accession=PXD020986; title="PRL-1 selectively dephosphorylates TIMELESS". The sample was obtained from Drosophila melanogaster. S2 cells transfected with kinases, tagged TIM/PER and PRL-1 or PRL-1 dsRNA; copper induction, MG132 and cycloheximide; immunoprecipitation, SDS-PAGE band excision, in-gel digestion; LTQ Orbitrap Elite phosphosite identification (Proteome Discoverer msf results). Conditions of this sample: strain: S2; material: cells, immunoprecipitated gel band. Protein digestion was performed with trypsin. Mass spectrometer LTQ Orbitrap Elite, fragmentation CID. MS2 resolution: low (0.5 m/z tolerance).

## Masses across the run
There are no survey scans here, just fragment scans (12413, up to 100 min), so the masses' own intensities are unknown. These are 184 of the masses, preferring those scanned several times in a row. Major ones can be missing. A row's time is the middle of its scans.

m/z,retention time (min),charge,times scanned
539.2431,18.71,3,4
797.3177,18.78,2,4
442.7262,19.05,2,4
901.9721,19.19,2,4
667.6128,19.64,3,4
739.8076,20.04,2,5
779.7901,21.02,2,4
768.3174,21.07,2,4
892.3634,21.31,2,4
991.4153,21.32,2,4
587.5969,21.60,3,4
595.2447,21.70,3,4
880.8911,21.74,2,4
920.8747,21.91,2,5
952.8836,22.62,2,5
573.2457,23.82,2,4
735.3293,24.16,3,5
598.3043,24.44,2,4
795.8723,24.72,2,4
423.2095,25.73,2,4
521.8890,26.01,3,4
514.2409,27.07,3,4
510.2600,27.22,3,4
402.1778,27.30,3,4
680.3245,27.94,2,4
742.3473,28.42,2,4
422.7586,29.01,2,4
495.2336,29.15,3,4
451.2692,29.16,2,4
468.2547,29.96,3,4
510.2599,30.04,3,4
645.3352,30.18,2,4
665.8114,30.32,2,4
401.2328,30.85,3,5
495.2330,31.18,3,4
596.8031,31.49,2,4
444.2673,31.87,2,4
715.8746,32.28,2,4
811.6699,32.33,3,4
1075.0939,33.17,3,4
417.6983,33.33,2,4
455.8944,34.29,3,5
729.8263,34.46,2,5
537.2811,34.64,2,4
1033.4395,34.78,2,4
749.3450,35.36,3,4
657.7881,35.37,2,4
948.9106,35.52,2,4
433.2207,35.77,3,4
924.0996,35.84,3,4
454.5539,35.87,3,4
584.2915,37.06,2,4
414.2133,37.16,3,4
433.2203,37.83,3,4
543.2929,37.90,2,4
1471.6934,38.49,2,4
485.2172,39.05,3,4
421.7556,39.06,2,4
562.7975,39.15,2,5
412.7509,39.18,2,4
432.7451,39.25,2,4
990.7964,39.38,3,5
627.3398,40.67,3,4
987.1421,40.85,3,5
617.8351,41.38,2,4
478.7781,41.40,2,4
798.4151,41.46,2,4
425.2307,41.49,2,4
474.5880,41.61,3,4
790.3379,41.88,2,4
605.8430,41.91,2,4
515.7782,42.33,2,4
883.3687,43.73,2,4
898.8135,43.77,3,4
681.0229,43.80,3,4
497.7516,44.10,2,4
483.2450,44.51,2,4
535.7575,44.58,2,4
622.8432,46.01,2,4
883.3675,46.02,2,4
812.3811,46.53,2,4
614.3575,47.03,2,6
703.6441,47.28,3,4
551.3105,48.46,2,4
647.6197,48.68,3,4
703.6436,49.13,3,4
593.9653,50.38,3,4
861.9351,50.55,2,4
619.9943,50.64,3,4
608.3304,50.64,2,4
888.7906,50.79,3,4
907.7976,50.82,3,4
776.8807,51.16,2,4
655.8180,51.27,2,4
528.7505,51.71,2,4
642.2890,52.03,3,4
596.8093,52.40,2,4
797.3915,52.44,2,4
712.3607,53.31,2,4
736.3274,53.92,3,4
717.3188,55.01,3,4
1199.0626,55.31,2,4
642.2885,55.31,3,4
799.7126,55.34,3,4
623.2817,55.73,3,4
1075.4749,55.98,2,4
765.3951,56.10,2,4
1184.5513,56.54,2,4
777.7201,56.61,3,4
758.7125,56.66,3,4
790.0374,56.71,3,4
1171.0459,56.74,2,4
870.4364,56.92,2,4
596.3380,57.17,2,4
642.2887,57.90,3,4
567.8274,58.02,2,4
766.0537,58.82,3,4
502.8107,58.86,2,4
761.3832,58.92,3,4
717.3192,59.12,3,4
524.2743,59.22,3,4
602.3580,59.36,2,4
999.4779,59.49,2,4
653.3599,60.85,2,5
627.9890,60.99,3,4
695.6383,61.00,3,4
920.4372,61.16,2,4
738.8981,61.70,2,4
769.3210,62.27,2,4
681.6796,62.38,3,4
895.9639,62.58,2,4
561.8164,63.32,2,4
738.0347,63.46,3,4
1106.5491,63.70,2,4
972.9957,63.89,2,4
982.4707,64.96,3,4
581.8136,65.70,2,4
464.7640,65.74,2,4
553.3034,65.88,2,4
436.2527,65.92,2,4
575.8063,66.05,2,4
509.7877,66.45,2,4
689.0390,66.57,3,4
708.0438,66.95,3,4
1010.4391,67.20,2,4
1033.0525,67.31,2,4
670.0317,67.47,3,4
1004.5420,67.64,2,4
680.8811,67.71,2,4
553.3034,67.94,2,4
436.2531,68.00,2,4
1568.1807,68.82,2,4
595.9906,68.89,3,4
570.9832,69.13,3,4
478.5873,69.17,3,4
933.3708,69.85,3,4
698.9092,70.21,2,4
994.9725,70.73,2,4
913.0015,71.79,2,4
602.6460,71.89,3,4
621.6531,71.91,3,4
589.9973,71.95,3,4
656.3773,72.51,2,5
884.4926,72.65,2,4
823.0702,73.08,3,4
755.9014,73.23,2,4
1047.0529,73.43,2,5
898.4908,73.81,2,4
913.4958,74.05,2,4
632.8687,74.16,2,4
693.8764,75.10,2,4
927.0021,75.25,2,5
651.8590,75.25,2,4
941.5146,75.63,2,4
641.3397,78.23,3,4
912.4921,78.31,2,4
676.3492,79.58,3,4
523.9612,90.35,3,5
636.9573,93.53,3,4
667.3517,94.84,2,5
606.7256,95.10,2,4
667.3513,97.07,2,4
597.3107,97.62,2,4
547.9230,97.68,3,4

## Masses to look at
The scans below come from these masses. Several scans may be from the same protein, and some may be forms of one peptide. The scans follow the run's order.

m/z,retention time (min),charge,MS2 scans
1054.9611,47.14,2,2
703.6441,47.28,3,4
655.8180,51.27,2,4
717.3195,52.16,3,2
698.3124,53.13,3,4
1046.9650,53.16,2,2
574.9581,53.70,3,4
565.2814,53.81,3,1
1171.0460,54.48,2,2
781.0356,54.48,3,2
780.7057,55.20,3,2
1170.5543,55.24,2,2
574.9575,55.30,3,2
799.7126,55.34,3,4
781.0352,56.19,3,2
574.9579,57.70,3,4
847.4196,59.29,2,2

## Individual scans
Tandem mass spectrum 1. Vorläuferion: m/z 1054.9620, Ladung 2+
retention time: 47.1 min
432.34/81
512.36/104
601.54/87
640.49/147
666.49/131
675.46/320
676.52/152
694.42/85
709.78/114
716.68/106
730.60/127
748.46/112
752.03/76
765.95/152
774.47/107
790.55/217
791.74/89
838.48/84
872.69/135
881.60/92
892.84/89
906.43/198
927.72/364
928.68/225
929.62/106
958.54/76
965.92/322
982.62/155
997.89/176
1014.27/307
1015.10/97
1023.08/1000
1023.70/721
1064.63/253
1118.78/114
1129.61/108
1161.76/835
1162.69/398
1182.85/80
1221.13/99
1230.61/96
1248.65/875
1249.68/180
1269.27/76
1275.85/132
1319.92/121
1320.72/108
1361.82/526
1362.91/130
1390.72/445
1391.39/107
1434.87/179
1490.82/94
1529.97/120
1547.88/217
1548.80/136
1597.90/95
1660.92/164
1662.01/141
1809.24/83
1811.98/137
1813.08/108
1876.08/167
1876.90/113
Match: DSVM(ox)LGEISPHHDYYDSK - high, 99%
Fragment annotation: 432.34 b4-NH3; 512.36 y4; 601.54 b6-H2O; 675.46 y5; 676.52 y5 M+1; 730.60 b7-H2O; 748.46 b7; 774.47 y13 2+; 790.55 y6; 791.74 y6 M+1; 927.72 y7; 928.68 y7 M+1; 997.89 y17 2+; 1064.63 y8; 1161.76 y9; 1162.69 y9 M+1; 1182.85 b11; 1248.65 y10; 1249.68 y10 M+1; 1319.92 b12; 1320.72 b12 M+1; 1361.82 y11; 1362.91 y11 M+1; 1434.87 b13; 1490.82 y12; 1547.88 y13; 1548.80 y13 M+1; 1597.90 b14; 1660.92 y14; 1662.01 y14 M+1; 1876.08 b16; 1876.90 b16 M+1

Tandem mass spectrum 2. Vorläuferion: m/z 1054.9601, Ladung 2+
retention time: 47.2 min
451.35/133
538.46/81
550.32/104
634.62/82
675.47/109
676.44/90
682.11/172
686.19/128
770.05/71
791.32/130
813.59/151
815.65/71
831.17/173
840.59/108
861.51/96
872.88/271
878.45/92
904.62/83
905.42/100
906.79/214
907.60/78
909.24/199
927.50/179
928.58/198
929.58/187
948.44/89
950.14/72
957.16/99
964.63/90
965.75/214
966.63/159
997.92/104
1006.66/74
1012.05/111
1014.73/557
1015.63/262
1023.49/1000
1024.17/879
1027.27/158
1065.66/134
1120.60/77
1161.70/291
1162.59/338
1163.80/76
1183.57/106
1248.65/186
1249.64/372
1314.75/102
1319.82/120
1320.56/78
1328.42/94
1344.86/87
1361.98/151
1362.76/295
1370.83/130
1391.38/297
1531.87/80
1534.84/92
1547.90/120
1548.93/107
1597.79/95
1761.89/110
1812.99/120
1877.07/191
Same precursor as scan 1 and at about the same time. Recurring here: that scan's b14, y5, y7, y9, y10, y11, y13 and y17 2+.
Match: DSVM(ox)LGEISPHHDYYDSK - high, 99%
Fragment annotation: 675.47 y5; 831.17 y14 2+; 861.51 b8; 904.62 y15 2+; 927.50 y7; 948.44 b9; 997.92 y17 2+; 1161.70 y9; 1248.65 y10; 1319.82 b12; 1361.98 y11; 1547.90 y13; 1548.93 y13 M+1; 1597.79 b14

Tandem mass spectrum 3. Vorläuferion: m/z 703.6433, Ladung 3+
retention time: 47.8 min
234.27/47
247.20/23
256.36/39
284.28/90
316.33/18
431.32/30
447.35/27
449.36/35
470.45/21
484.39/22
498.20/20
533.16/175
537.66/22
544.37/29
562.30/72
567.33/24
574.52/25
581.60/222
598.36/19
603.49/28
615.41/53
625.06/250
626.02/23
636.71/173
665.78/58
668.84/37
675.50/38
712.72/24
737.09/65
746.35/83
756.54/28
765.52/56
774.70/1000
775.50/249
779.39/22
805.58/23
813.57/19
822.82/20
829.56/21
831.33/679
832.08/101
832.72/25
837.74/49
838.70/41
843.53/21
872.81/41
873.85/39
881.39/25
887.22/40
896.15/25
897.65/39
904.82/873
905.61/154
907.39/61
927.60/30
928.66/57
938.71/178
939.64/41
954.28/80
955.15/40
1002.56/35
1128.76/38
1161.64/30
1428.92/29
Same neutral mass as scan 1, in a different charge state. Shared peaks include scan 1's y5, y9 and y13 2+.
Match: DSVM(ox)LGEISPHHDYYDSK - high, 99%
Fragment annotation: 234.27 y2; 284.28 b3-H2O; 449.36 b4; 533.16 y8 2+ or b14 3+; 562.30 b5; 581.60 y9 2+; 625.06 y10 2+; 636.71 y16 3+; 675.50 y5; 774.70 y13 2+; 831.33 y14 2+; 904.82 y15 2+; 938.71 b16 2+; 1161.64 y9

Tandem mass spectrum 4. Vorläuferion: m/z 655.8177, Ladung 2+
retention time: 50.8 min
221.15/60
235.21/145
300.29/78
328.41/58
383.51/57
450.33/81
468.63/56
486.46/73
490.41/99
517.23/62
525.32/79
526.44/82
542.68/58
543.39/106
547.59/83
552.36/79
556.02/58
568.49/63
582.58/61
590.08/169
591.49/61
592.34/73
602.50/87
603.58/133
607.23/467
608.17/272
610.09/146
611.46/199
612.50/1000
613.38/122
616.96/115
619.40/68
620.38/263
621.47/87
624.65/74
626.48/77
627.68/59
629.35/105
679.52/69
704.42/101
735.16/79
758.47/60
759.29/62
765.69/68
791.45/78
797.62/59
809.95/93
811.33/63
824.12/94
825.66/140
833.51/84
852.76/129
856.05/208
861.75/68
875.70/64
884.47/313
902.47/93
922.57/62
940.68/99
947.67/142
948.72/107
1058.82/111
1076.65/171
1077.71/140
Match: PHENELTVSER - high, 99%
Fragment annotation: 235.21 b2; 450.33 a4; 490.41 y4; 591.49 y5; 607.23 b5; 704.42 y6; 833.51 y7; 902.47 b8-H2O; 947.67 y8; 948.72 y8 M+1; 1076.65 y9; 1077.71 y9 M+1

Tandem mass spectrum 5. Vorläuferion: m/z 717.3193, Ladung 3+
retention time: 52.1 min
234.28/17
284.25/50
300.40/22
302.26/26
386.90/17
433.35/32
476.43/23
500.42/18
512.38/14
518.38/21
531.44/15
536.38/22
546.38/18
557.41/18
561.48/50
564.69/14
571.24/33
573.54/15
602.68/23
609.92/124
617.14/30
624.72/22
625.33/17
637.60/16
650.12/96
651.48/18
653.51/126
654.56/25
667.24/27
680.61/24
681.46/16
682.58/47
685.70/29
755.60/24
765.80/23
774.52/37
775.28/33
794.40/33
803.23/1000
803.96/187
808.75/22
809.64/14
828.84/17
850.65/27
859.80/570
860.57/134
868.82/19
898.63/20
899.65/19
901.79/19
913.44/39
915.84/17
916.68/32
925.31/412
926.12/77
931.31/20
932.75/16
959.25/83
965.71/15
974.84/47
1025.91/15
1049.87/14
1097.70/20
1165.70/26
Match: DSVMLGEISPH(cam)HDYYDSK - very low, 30%; else DSVMLGEISPHH(cam)DYYDSK - very low, 30%; else DSVMLGEISPHHD(cam)YYDSK - very low, 5%
The site of the modification is ambiguous.
Fragment annotation, taking the likeliest candidate: 284.25 b3-H2O; 433.35 b4; 561.48 y8 2+; 609.92 y9 2+; 650.12 y16 3+; 653.51 y10 2+; 774.52 y12 2+; 803.23 y13 2+; 859.80 y14 2+; 925.31 y15 2+; 959.25 b16 2+

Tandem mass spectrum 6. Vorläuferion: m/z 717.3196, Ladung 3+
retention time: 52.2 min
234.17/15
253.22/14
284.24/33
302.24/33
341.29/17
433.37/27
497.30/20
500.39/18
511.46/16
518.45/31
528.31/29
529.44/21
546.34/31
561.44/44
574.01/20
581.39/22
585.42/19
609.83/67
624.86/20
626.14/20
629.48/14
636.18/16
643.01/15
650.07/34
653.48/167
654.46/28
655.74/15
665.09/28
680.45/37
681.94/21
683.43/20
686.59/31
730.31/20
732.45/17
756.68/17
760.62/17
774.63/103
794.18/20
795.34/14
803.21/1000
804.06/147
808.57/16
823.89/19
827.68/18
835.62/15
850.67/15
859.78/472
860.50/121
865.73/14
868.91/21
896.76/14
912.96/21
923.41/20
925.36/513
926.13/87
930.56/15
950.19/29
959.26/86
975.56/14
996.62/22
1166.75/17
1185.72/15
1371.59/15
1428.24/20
Match: DSVMLGEISPHH(cam)DYYDSK - very low, 25%; else DSVMLGEISPH(cam)HDYYDSK - very low, 20%; else DSVMLGEISPHHDYYD(cam)SK - very low, 15%; else DSVMLGEISPHHD(cam)YYDSK - very low, 10%
The site of the modification is ambiguous.
Fragment annotation, taking the likeliest candidate: 284.24 b3-H2O; 302.24 b3; 433.37 b4; 528.31 b5-H2O; 546.34 b5; 561.44 y8 2+; 609.83 y9 2+; 653.48 y10 2+; 774.63 y12 2+; 803.21 y13 2+; 859.78 y14 2+; 925.36 y15 2+; 950.19 b16-H2O 2+; 959.26 b16 2+

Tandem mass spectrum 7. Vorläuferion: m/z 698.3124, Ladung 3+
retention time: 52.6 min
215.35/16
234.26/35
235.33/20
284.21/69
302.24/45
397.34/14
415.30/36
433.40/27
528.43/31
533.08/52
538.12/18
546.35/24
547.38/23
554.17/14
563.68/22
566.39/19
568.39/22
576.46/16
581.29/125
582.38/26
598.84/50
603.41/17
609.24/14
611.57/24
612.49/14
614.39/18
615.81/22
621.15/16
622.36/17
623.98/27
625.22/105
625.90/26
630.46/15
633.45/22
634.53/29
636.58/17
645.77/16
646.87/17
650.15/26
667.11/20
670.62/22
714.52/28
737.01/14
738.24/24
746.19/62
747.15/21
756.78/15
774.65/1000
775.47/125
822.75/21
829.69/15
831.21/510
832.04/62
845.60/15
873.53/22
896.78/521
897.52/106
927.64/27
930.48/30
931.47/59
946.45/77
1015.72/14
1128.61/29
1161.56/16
Compared with scan 2, the neutral mass is about 15.99 Da lighter. The peaks in common include scan 2's y7 and y14 2+. Moved by the same mass, divided by the ion's charge: scan 2's y15 2+ to 896.78.
Match: DSVMLGEISPHHDYYDSK - high, 99%
Fragment annotation: 234.26 y2; 284.21 b3-H2O; 302.24 b3; 415.30 b4-H2O; 433.40 b4; 533.08 y8 2+; 546.35 b5; 581.29 y9 2+; 625.22 y10 2+; 714.52 b7-H2O; 746.19 y12 2+; 774.65 y13 2+; 831.21 y14 2+; 896.78 y15 2+; 927.64 y7; 930.48 b16 2+

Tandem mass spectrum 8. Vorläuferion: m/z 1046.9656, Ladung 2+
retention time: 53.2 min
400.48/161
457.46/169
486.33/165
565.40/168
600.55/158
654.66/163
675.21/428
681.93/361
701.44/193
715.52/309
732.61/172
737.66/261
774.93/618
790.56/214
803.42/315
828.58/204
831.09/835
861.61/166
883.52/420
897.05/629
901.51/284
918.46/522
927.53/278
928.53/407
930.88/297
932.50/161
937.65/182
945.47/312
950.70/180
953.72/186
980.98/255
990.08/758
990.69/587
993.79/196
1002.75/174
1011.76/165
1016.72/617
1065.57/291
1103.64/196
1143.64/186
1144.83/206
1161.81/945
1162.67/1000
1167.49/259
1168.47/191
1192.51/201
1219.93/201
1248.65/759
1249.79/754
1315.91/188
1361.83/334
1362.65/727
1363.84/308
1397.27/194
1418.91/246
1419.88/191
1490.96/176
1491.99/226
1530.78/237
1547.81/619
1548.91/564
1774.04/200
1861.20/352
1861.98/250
Relative to scan 2, the neutral mass is about 15.99 Da lighter. Recurring here: scan 2's y5, y7, y9, y10, y11, y13 and y14 2+. Moved by the same mass: scan 2's b9 to 932.50.
Match: DSVMLGEISPHHDYYDSK - high, 99%
Fragment annotation: 675.21 y5; 732.61 b7; 790.56 y6; 831.09 y14 2+; 927.53 y7; 932.50 b9; 1143.64 y9-H2O; 1161.81 y9; 1248.65 y10; 1361.83 y11; 1418.91 b13; 1419.88 b13 M+1; 1490.96 y12; 1530.78 y13-NH3; 1547.81 y13; 1548.91 y13 M+1

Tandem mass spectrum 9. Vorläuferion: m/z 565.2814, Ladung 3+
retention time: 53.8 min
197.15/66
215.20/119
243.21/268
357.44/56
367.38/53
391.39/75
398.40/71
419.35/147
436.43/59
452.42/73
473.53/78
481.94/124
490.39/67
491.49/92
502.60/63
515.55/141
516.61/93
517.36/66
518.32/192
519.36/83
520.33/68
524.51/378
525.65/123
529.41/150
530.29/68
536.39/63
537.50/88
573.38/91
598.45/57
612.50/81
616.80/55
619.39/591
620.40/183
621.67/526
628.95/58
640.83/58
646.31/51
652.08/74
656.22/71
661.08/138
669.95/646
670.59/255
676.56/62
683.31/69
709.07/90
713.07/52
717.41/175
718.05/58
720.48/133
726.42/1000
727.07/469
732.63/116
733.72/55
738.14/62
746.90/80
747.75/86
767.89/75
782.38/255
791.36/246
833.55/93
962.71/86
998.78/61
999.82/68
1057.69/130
Match: LELPHENELTVS(fo)ER - medium, 75%; else LELPHENELT(fo)VSER - very low, 10%
The site of the modification is ambiguous.
Fragment annotation, taking the likeliest candidate: 215.20 a2; 243.21 b2; 419.35 y3; 481.94 b8 2+; 518.32 y4; 519.36 y4 M+1; 529.41 b9-H2O 2+; 612.50 y10-H2O 2+; 619.39 y5; 620.40 y5 M+1; 621.67 y10 2+; 661.08 y11-H2O 2+; 669.95 y11 2+; 717.41 y12-H2O 2+; 726.42 y12 2+; 791.36 y13 2+; 833.55 b7

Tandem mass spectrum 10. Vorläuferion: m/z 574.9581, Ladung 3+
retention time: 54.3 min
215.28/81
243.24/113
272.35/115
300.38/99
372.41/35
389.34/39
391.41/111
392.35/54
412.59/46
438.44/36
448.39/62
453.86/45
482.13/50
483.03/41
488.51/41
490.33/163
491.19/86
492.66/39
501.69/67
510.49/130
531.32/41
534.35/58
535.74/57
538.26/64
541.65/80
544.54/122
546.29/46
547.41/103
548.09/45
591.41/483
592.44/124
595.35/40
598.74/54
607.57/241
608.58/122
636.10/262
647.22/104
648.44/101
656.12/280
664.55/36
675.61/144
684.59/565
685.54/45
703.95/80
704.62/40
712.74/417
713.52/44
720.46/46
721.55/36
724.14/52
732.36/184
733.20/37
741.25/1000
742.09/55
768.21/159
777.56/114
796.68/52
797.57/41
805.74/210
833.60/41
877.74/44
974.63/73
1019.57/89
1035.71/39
Compared with scan 4, the neutral mass is about 412.23 Da heavier. Recurring here: scan 4's y4, y5, y6 and y7. Moved by the same mass: scan 4's b5 to 1019.57 (b8 here).
Match: LELPH(cam)ENELTVSER - low, 50%; else LELPHENE(cam)LTVSER - very low, 10%; else LELPHE(cam)NELTVSER - very low, 10%
The site of the modification is ambiguous.
Fragment annotation, taking the likeliest candidate: 215.28 a2; 243.24 b2; 391.41 y3; 490.33 y4; 510.49 b8 2+; 591.41 y5; 592.44 y5 M+1; 636.10 y10 2+; 675.61 y11-H2O 2+; 684.59 y11 2+; 704.62 y6; 741.25 y12 2+; 805.74 y13 2+; 833.60 y7; 1019.57 b8

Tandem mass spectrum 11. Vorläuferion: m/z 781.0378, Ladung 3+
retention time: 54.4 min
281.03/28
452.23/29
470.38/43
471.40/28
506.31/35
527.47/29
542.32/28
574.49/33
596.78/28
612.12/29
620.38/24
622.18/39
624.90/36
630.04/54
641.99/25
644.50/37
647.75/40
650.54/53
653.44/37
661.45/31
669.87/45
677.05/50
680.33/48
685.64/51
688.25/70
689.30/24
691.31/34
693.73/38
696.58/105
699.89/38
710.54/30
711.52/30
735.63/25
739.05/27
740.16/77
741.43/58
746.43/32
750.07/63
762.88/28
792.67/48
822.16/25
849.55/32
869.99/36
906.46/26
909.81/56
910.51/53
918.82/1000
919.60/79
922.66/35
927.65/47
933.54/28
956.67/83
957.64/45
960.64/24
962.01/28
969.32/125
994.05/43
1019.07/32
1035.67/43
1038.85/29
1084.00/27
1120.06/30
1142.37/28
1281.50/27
Match: SSTETPPSYNQLNYN(deam)ENLLR - very low, 20%; else SSTETPPSYN(deam)QLNYNENLLR - very low, 20%; else SSTETPPSYNQLN(deam)YNENLLR - very low, 10%; else SSTETPPSYNQ(deam)LNYNENLLR - very low, 10%
The site of the modification is ambiguous.
Fragment annotation, taking the likeliest candidate: 506.31 b5; 696.58 y11 2+; 741.43 y6-H2O; 869.99 y14 2+; 918.82 y15 2+; 969.32 y16 2+

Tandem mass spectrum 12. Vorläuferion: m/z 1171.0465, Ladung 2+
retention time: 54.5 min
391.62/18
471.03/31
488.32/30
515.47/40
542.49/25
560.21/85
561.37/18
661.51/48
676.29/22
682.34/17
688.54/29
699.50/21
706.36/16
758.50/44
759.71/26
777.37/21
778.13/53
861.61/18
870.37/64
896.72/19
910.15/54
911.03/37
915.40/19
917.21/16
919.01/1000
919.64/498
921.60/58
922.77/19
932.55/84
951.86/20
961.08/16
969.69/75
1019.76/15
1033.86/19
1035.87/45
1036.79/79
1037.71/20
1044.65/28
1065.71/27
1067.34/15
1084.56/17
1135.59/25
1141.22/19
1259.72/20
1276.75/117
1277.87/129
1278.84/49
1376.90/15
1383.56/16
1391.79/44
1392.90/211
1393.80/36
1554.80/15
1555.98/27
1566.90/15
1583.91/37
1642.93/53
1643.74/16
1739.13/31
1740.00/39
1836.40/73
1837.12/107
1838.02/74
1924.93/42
Match: SSTETPPSYN(deam)QLNYNENLLR - medium, 65%; else SSTETPPSYNQLN(deam)YNENLLR - very low, 15%; else SSTETPPSYNQ(deam)LNYNENLLR - very low, 5%
The site of the modification is ambiguous.
Fragment annotation, taking the likeliest candidate: 488.32 b5-H2O; 515.47 y4; 758.50 y6; 778.13 y12 2+; 921.60 y7; 922.77 y7 M+1; 932.55 b9-H2O; 1065.71 b10; 1276.75 y10; 1391.79 y11; 1583.91 b14

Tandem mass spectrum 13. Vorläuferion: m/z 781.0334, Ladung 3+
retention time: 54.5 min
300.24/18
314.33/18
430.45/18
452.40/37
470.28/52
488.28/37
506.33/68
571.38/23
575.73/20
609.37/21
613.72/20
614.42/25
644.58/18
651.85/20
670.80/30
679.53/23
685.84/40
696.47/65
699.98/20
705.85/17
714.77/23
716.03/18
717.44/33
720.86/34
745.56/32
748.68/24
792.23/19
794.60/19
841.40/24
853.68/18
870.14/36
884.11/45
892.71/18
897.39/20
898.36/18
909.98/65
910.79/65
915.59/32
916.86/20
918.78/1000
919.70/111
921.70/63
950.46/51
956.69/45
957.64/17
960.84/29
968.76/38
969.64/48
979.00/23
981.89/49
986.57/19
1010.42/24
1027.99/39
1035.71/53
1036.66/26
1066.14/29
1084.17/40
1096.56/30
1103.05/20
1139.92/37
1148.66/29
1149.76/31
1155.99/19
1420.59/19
Match: SSTETPPSYN(deam)QLNYNENLLR - low, 45%; else SSTETPPSYNQLN(deam)YNENLLR - very low, 30%; else SSTETPPSYNQ(deam)LNYNENLLR - very low, 20%
The site of the modification is ambiguous.
Fragment annotation, taking the likeliest candidate: 488.28 b5-H2O; 506.33 b5; 696.47 y11 2+; 870.14 y14 2+; 918.78 y15 2+; 921.70 y7; 950.46 b9; 1035.71 y8; 1036.66 y8 M+1; 1148.66 y9

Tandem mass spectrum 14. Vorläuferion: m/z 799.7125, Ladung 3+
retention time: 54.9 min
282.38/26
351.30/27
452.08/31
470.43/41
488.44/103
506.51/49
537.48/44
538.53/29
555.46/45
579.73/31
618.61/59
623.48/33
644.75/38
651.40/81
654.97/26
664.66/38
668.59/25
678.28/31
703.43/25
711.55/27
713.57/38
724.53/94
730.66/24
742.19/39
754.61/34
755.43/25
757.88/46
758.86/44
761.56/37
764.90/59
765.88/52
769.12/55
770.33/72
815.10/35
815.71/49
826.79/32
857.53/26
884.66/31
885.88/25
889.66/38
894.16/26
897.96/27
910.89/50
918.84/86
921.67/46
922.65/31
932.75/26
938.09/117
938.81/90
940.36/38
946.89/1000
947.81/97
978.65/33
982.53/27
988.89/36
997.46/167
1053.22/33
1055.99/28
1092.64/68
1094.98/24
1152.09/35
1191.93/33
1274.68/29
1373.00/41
Match: SSTETPPSYNQLNYNE(cam)NLLR - very low, 35%
Fragment annotation: 488.44 b5-H2O; 506.51 b5; 724.53 y11 2+; 815.71 y6; 946.89 y15 2+; 978.65 y7; 997.46 y16 2+; 1092.64 y8

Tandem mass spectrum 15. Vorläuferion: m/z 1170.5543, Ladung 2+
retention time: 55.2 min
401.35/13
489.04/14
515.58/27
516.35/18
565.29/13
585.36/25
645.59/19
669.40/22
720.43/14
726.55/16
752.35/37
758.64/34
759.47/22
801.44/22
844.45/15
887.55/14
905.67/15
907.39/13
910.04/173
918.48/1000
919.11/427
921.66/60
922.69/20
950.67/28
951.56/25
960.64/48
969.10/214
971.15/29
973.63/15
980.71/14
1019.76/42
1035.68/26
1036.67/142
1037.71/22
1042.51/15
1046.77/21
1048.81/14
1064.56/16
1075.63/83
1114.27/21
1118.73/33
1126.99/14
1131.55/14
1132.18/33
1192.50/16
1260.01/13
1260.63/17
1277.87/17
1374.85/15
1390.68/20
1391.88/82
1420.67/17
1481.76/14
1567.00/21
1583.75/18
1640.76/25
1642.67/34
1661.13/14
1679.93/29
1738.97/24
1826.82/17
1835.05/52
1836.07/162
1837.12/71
Match: SSTETPPSYNQLNYNENLLR - fairly high, 90%
Fragment annotation: 515.58 y4; 585.36 b6-H2O; 758.64 y6; 921.66 y7; 950.67 b9; 1035.68 y8; 1036.67 a10; 1046.77 b10-H2O; 1390.68 y11; 1391.88 a13; 1679.93 b15-NH3; 1835.05 y15

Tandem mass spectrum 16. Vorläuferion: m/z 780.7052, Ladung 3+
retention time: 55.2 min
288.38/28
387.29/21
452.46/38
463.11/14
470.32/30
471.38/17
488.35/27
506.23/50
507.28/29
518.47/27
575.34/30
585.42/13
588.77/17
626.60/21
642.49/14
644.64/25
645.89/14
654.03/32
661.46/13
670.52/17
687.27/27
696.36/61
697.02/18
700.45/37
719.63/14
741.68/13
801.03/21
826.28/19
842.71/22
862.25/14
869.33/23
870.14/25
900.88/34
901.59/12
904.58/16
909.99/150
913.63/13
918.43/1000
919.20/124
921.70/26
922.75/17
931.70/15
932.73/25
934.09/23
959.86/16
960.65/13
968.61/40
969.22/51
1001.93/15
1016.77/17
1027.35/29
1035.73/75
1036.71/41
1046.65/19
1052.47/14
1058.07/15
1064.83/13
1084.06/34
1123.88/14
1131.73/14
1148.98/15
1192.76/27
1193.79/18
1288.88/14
Match: SSTETPPSYNQLNYNENLLR - high, 99%
Fragment annotation: 288.38 y2; 387.29 b4-H2O; 488.35 b5-H2O; 506.23 b5; 518.47 y8 2+; 626.60 y5-H2O; 700.45 b7; 918.43 y15 2+; 921.70 y7; 922.75 y7 M+1; 968.61 y16 2+; 1027.35 b18 2+; 1035.73 y8; 1036.71 y8 M+1; 1192.76 b11; 1193.79 b11 M+1

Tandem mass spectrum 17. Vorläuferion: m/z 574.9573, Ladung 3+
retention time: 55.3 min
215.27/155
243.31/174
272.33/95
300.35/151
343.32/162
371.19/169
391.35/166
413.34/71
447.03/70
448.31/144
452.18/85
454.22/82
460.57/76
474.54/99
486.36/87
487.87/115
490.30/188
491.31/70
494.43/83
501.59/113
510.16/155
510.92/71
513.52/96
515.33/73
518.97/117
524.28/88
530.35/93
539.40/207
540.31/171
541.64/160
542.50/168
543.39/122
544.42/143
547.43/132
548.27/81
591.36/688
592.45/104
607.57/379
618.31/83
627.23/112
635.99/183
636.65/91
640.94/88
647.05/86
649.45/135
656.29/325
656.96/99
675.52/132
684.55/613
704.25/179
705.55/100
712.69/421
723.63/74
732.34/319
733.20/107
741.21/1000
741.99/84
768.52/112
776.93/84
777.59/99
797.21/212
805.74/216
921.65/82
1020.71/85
Match: LELPH(cam)ENELTVSER - low, 40%; else LELPHE(cam)NELTVSER - very low, 10%; else (cam)-LELPHENELTVSER - very low, 10%; else LELPHENE(cam)LTVSER - very low, 10%
The site of the modification is ambiguous.
Fragment annotation, taking the likeliest candidate: 215.27 a2; 243.31 b2; 391.35 y3; 474.54 y8 2+; 490.30 y4; 491.31 y4 M+1; 591.36 y5; 592.45 y5 M+1; 635.99 y10 2+; 684.55 y11 2+; 704.25 y6; 741.21 y12 2+; 805.74 y13 2+

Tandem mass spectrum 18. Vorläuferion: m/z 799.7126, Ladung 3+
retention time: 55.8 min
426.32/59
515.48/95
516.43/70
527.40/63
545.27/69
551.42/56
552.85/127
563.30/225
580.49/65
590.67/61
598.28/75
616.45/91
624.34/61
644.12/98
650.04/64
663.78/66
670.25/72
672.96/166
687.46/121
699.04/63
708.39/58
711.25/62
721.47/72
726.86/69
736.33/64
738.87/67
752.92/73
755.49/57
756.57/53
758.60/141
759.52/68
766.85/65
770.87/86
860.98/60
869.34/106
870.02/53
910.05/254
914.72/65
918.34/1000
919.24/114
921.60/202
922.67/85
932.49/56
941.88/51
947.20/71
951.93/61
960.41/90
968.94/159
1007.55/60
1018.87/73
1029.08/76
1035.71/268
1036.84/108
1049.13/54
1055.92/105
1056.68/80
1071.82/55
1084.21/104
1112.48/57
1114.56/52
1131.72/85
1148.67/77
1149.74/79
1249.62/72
Match: SSTE(cam)TPPSYNQLNYNENLLR - very low, 35%; else (cam)-SSTETPPSYNQLNYNENLLR - very low, 35%
The site of the modification is ambiguous.
Fragment annotation, taking the likeliest candidate: 515.48 y4; 563.30 b5; 616.45 b11-H2O 2+; 672.96 b12-H2O 2+; 758.60 y6; 759.52 y6 M+1; 918.34 y15 2+; 921.60 y7; 922.67 y7 M+1; 968.94 y16 2+; 1007.55 b9; 1035.71 y8; 1036.84 y8 M+1; 1055.92 b18 2+; 1131.72 y9-NH3; 1148.67 y9; 1249.62 b11

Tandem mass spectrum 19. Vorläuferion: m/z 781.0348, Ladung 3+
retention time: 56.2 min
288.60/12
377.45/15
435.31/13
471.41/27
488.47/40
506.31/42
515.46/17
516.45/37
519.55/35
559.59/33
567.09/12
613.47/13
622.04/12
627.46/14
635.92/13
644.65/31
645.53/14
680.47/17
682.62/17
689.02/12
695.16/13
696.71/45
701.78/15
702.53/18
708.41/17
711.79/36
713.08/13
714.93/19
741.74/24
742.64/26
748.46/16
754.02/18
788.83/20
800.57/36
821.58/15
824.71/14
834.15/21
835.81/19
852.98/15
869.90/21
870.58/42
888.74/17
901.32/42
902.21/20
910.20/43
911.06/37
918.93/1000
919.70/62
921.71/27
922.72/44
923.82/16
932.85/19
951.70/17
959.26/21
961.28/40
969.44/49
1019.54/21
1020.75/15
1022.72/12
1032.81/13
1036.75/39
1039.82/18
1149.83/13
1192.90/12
Match: SSTETPPSYNQLNYNEN(deam)LLR - low, 40%; else SSTETPPSYNQLNYN(deam)ENLLR - very low, 35%; else SSTETPPSYNQLN(deam)YNENLLR - very low, 20%
The site of the modification is ambiguous.
Fragment annotation, taking the likeliest candidate: 488.47 b5-H2O; 506.31 b5; 516.45 y4; 644.65 b12-H2O 2+; 696.71 y11 2+; 918.93 y15 2+; 922.72 y7; 923.82 y7 M+1; 969.44 y16 2+; 1036.75 y8

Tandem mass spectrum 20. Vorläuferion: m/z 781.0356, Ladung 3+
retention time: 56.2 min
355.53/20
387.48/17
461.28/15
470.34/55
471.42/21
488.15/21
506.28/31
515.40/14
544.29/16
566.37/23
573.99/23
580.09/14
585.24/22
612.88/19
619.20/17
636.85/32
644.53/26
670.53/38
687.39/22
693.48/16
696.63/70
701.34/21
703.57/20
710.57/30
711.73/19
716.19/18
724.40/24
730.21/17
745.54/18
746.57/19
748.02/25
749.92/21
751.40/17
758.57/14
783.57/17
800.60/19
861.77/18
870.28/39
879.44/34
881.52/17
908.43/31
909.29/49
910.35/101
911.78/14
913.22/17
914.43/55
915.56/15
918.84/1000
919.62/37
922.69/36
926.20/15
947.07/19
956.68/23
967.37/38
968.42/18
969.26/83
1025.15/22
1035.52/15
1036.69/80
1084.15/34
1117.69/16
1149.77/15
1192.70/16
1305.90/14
Match: SSTETPPSYNQLN(deam)YNENLLR - medium, 65%; else SSTETPPSYNQLNYN(deam)ENLLR - very low, 20%; else SSTETPPSYN(deam)QLNYNENLLR - very low, 5%
The site of the modification is ambiguous.
Fragment annotation, taking the likeliest candidate: 506.28 b5; 644.53 y5; 696.63 y11 2+; 870.28 y14 2+; 910.35 y15-NH3 2+; 918.84 y15 2+; 969.26 y16 2+; 1036.69 y8

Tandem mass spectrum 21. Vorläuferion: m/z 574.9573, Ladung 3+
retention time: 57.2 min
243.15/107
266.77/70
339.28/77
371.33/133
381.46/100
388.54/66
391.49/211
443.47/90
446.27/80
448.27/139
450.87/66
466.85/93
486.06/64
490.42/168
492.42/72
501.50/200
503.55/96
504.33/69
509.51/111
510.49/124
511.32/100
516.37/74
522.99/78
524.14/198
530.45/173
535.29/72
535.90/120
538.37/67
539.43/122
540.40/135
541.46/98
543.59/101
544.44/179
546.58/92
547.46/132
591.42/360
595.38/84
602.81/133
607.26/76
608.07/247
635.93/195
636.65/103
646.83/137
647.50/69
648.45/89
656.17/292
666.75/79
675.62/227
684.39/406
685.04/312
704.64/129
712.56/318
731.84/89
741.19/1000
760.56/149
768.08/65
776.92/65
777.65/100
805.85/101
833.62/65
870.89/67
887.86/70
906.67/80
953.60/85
Relative to scan 4, this peptide measures about 412.23 Da heavier. Recurring here: that scan's y4, y5, y6 and y7. Shifted by that mass: scan 4's b2 to 647.50 (b5 here).
Match: LELPH(cam)ENELTVSER - low, 55%; else LELPHE(cam)NELTVSER - very low, 10%; else LELPHENE(cam)LTVSER - very low, 5%
The site of the modification is ambiguous.
Fragment annotation, taking the likeliest candidate: 243.15 b2; 391.49 y3; 490.42 y4; 501.50 b8-H2O 2+; 510.49 b8 2+; 591.42 y5; 635.93 y10 2+; 647.50 b5; 684.39 y11 2+; 704.64 y6; 741.19 y12 2+; 805.85 y13 2+; 833.62 y7

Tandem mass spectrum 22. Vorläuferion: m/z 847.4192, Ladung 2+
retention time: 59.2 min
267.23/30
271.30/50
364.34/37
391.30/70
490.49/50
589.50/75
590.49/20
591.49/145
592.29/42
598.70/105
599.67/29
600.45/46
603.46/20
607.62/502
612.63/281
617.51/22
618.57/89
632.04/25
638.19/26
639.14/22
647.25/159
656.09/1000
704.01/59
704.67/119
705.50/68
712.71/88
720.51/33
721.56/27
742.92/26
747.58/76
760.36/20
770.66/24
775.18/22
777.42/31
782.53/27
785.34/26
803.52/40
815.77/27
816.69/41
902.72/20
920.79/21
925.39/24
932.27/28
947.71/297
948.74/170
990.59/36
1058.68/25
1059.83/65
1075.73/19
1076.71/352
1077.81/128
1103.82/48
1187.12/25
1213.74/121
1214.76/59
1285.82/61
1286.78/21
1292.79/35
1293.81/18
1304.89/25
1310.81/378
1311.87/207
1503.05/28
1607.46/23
Against scan 4, the neutral mass is about 383.20 Da heavier. Shared peaks include scan 4's y4, y5, y6, y8 and y9. Moved by the same mass: that scan's b2 to 618.57 (b5 here), b5 to 990.59 (b8 here).
Match: (fo)-LELPHENELTVSER - fairly high, 85%
Fragment annotation: 271.30 b2; 391.30 y3; 490.49 y4; 591.49 y5; 598.70 y10-H2O 2+; 600.45 b5-H2O; 607.62 y10 2+; 618.57 b5; 647.25 y11-H2O 2+; 656.09 y11 2+; 704.67 y6; 705.50 y6 M+1; 712.71 y12 2+; 747.58 b6; 816.69 y7-NH3; 947.71 y8; 948.74 y8 M+1; 990.59 b8; 1058.68 y9-H2O; 1075.73 a9; 1076.71 y9; 1077.81 y9 M+1; 1103.82 b9; 1213.74 y10; 1214.76 y10 M+1; 1285.82 b11-H2O; 1292.79 y11-H2O; 1310.81 y11; 1311.87 y11 M+1

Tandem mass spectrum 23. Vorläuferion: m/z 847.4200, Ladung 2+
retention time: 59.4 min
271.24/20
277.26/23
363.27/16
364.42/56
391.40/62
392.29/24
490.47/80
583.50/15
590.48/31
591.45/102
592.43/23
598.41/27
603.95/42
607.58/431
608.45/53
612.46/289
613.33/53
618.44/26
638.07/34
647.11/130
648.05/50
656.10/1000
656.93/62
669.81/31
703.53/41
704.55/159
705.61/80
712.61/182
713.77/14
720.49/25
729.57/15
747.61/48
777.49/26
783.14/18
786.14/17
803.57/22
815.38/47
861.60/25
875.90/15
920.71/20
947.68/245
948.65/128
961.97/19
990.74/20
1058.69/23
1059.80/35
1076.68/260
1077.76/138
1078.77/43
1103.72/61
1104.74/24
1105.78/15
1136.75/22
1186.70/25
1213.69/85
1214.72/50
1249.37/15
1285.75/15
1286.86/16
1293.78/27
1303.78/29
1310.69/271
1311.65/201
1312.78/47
The same precursor as scan 22 and at about the same time. Recurring here: that scan's y6, y8, y9, y10, y10 2+, y11, y11 2+ and y12 2+.
Match: (fo)-LELPHENELTVSER - fairly high, 85%
Fragment annotation: 271.24 b2; 391.40 y3; 490.47 y4; 590.48 a5; 591.45 y5; 592.43 y5 M+1; 607.58 y10 2+; 618.44 b5; 647.11 y11-H2O 2+; 656.10 y11 2+; 703.53 y12-H2O 2+; 704.55 y6; 705.61 y6 M+1; 712.61 y12 2+; 747.61 b6; 861.60 b7; 947.68 y8; 948.65 y8 M+1; 1058.69 y9-H2O; 1076.68 y9; 1077.76 y9 M+1; 1103.72 b9; 1104.74 b9 M+1; 1186.70 b10-H2O; 1213.69 y10; 1214.72 y10 M+1; 1285.75 b11-H2O; 1293.78 y11-NH3; 1303.78 b11; 1310.69 y11; 1311.65 y11 M+1

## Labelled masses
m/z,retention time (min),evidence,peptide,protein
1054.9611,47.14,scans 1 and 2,DSVM(ox)LGEISPHHDYYDSK,per
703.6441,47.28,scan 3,DSVM(ox)LGEISPHHDYYDSK,per
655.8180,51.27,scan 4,PHENELTVSER,per
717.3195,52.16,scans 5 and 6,DSVMLGEISPH(cam)HDYYDSK (only a guess),"per, if the peptide is right"
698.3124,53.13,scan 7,DSVMLGEISPHHDYYDSK,per
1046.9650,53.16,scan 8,DSVMLGEISPHHDYYDSK,per
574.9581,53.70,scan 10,LELPH(cam)ENELTVSER (uncertain),"per, if the peptide is right"
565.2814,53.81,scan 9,LELPHENELTVS(fo)ER (site uncertain),per
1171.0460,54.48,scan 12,SSTETPPSYN(deam)QLNYNENLLR (site uncertain),per
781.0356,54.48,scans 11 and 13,SSTETPPSYN(deam)QLNYNENLLR (site uncertain),per
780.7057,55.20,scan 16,SSTETPPSYNQLNYNENLLR,per
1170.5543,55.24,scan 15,SSTETPPSYNQLNYNENLLR,per
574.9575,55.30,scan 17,LELPH(cam)ENELTVSER (only a guess),"per, if the peptide is right"
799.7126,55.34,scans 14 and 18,SSTE(cam)TPPSYNQLNYNENLLR (only a guess),"per, if the peptide is right"
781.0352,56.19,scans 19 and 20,SSTETPPSYNQLN(deam)YNENLLR (site uncertain),per
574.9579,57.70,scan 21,LELPH(cam)ENELTVSER (uncertain),"per, if the peptide is right"
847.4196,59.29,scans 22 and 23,(fo)-LELPHENELTVSER,per

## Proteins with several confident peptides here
- Scans 1, 2, 3, 4, 7, 8, 9, 12, 13, 15, 16, 19, 20, 22 and 23: 4 peptides of Period circadian protein (per, P07663). These scans cover residues 574-625 of its 1224 residues. Scans 5, 6, 10, 11, 14, 17, 18 and 21 may belong here too.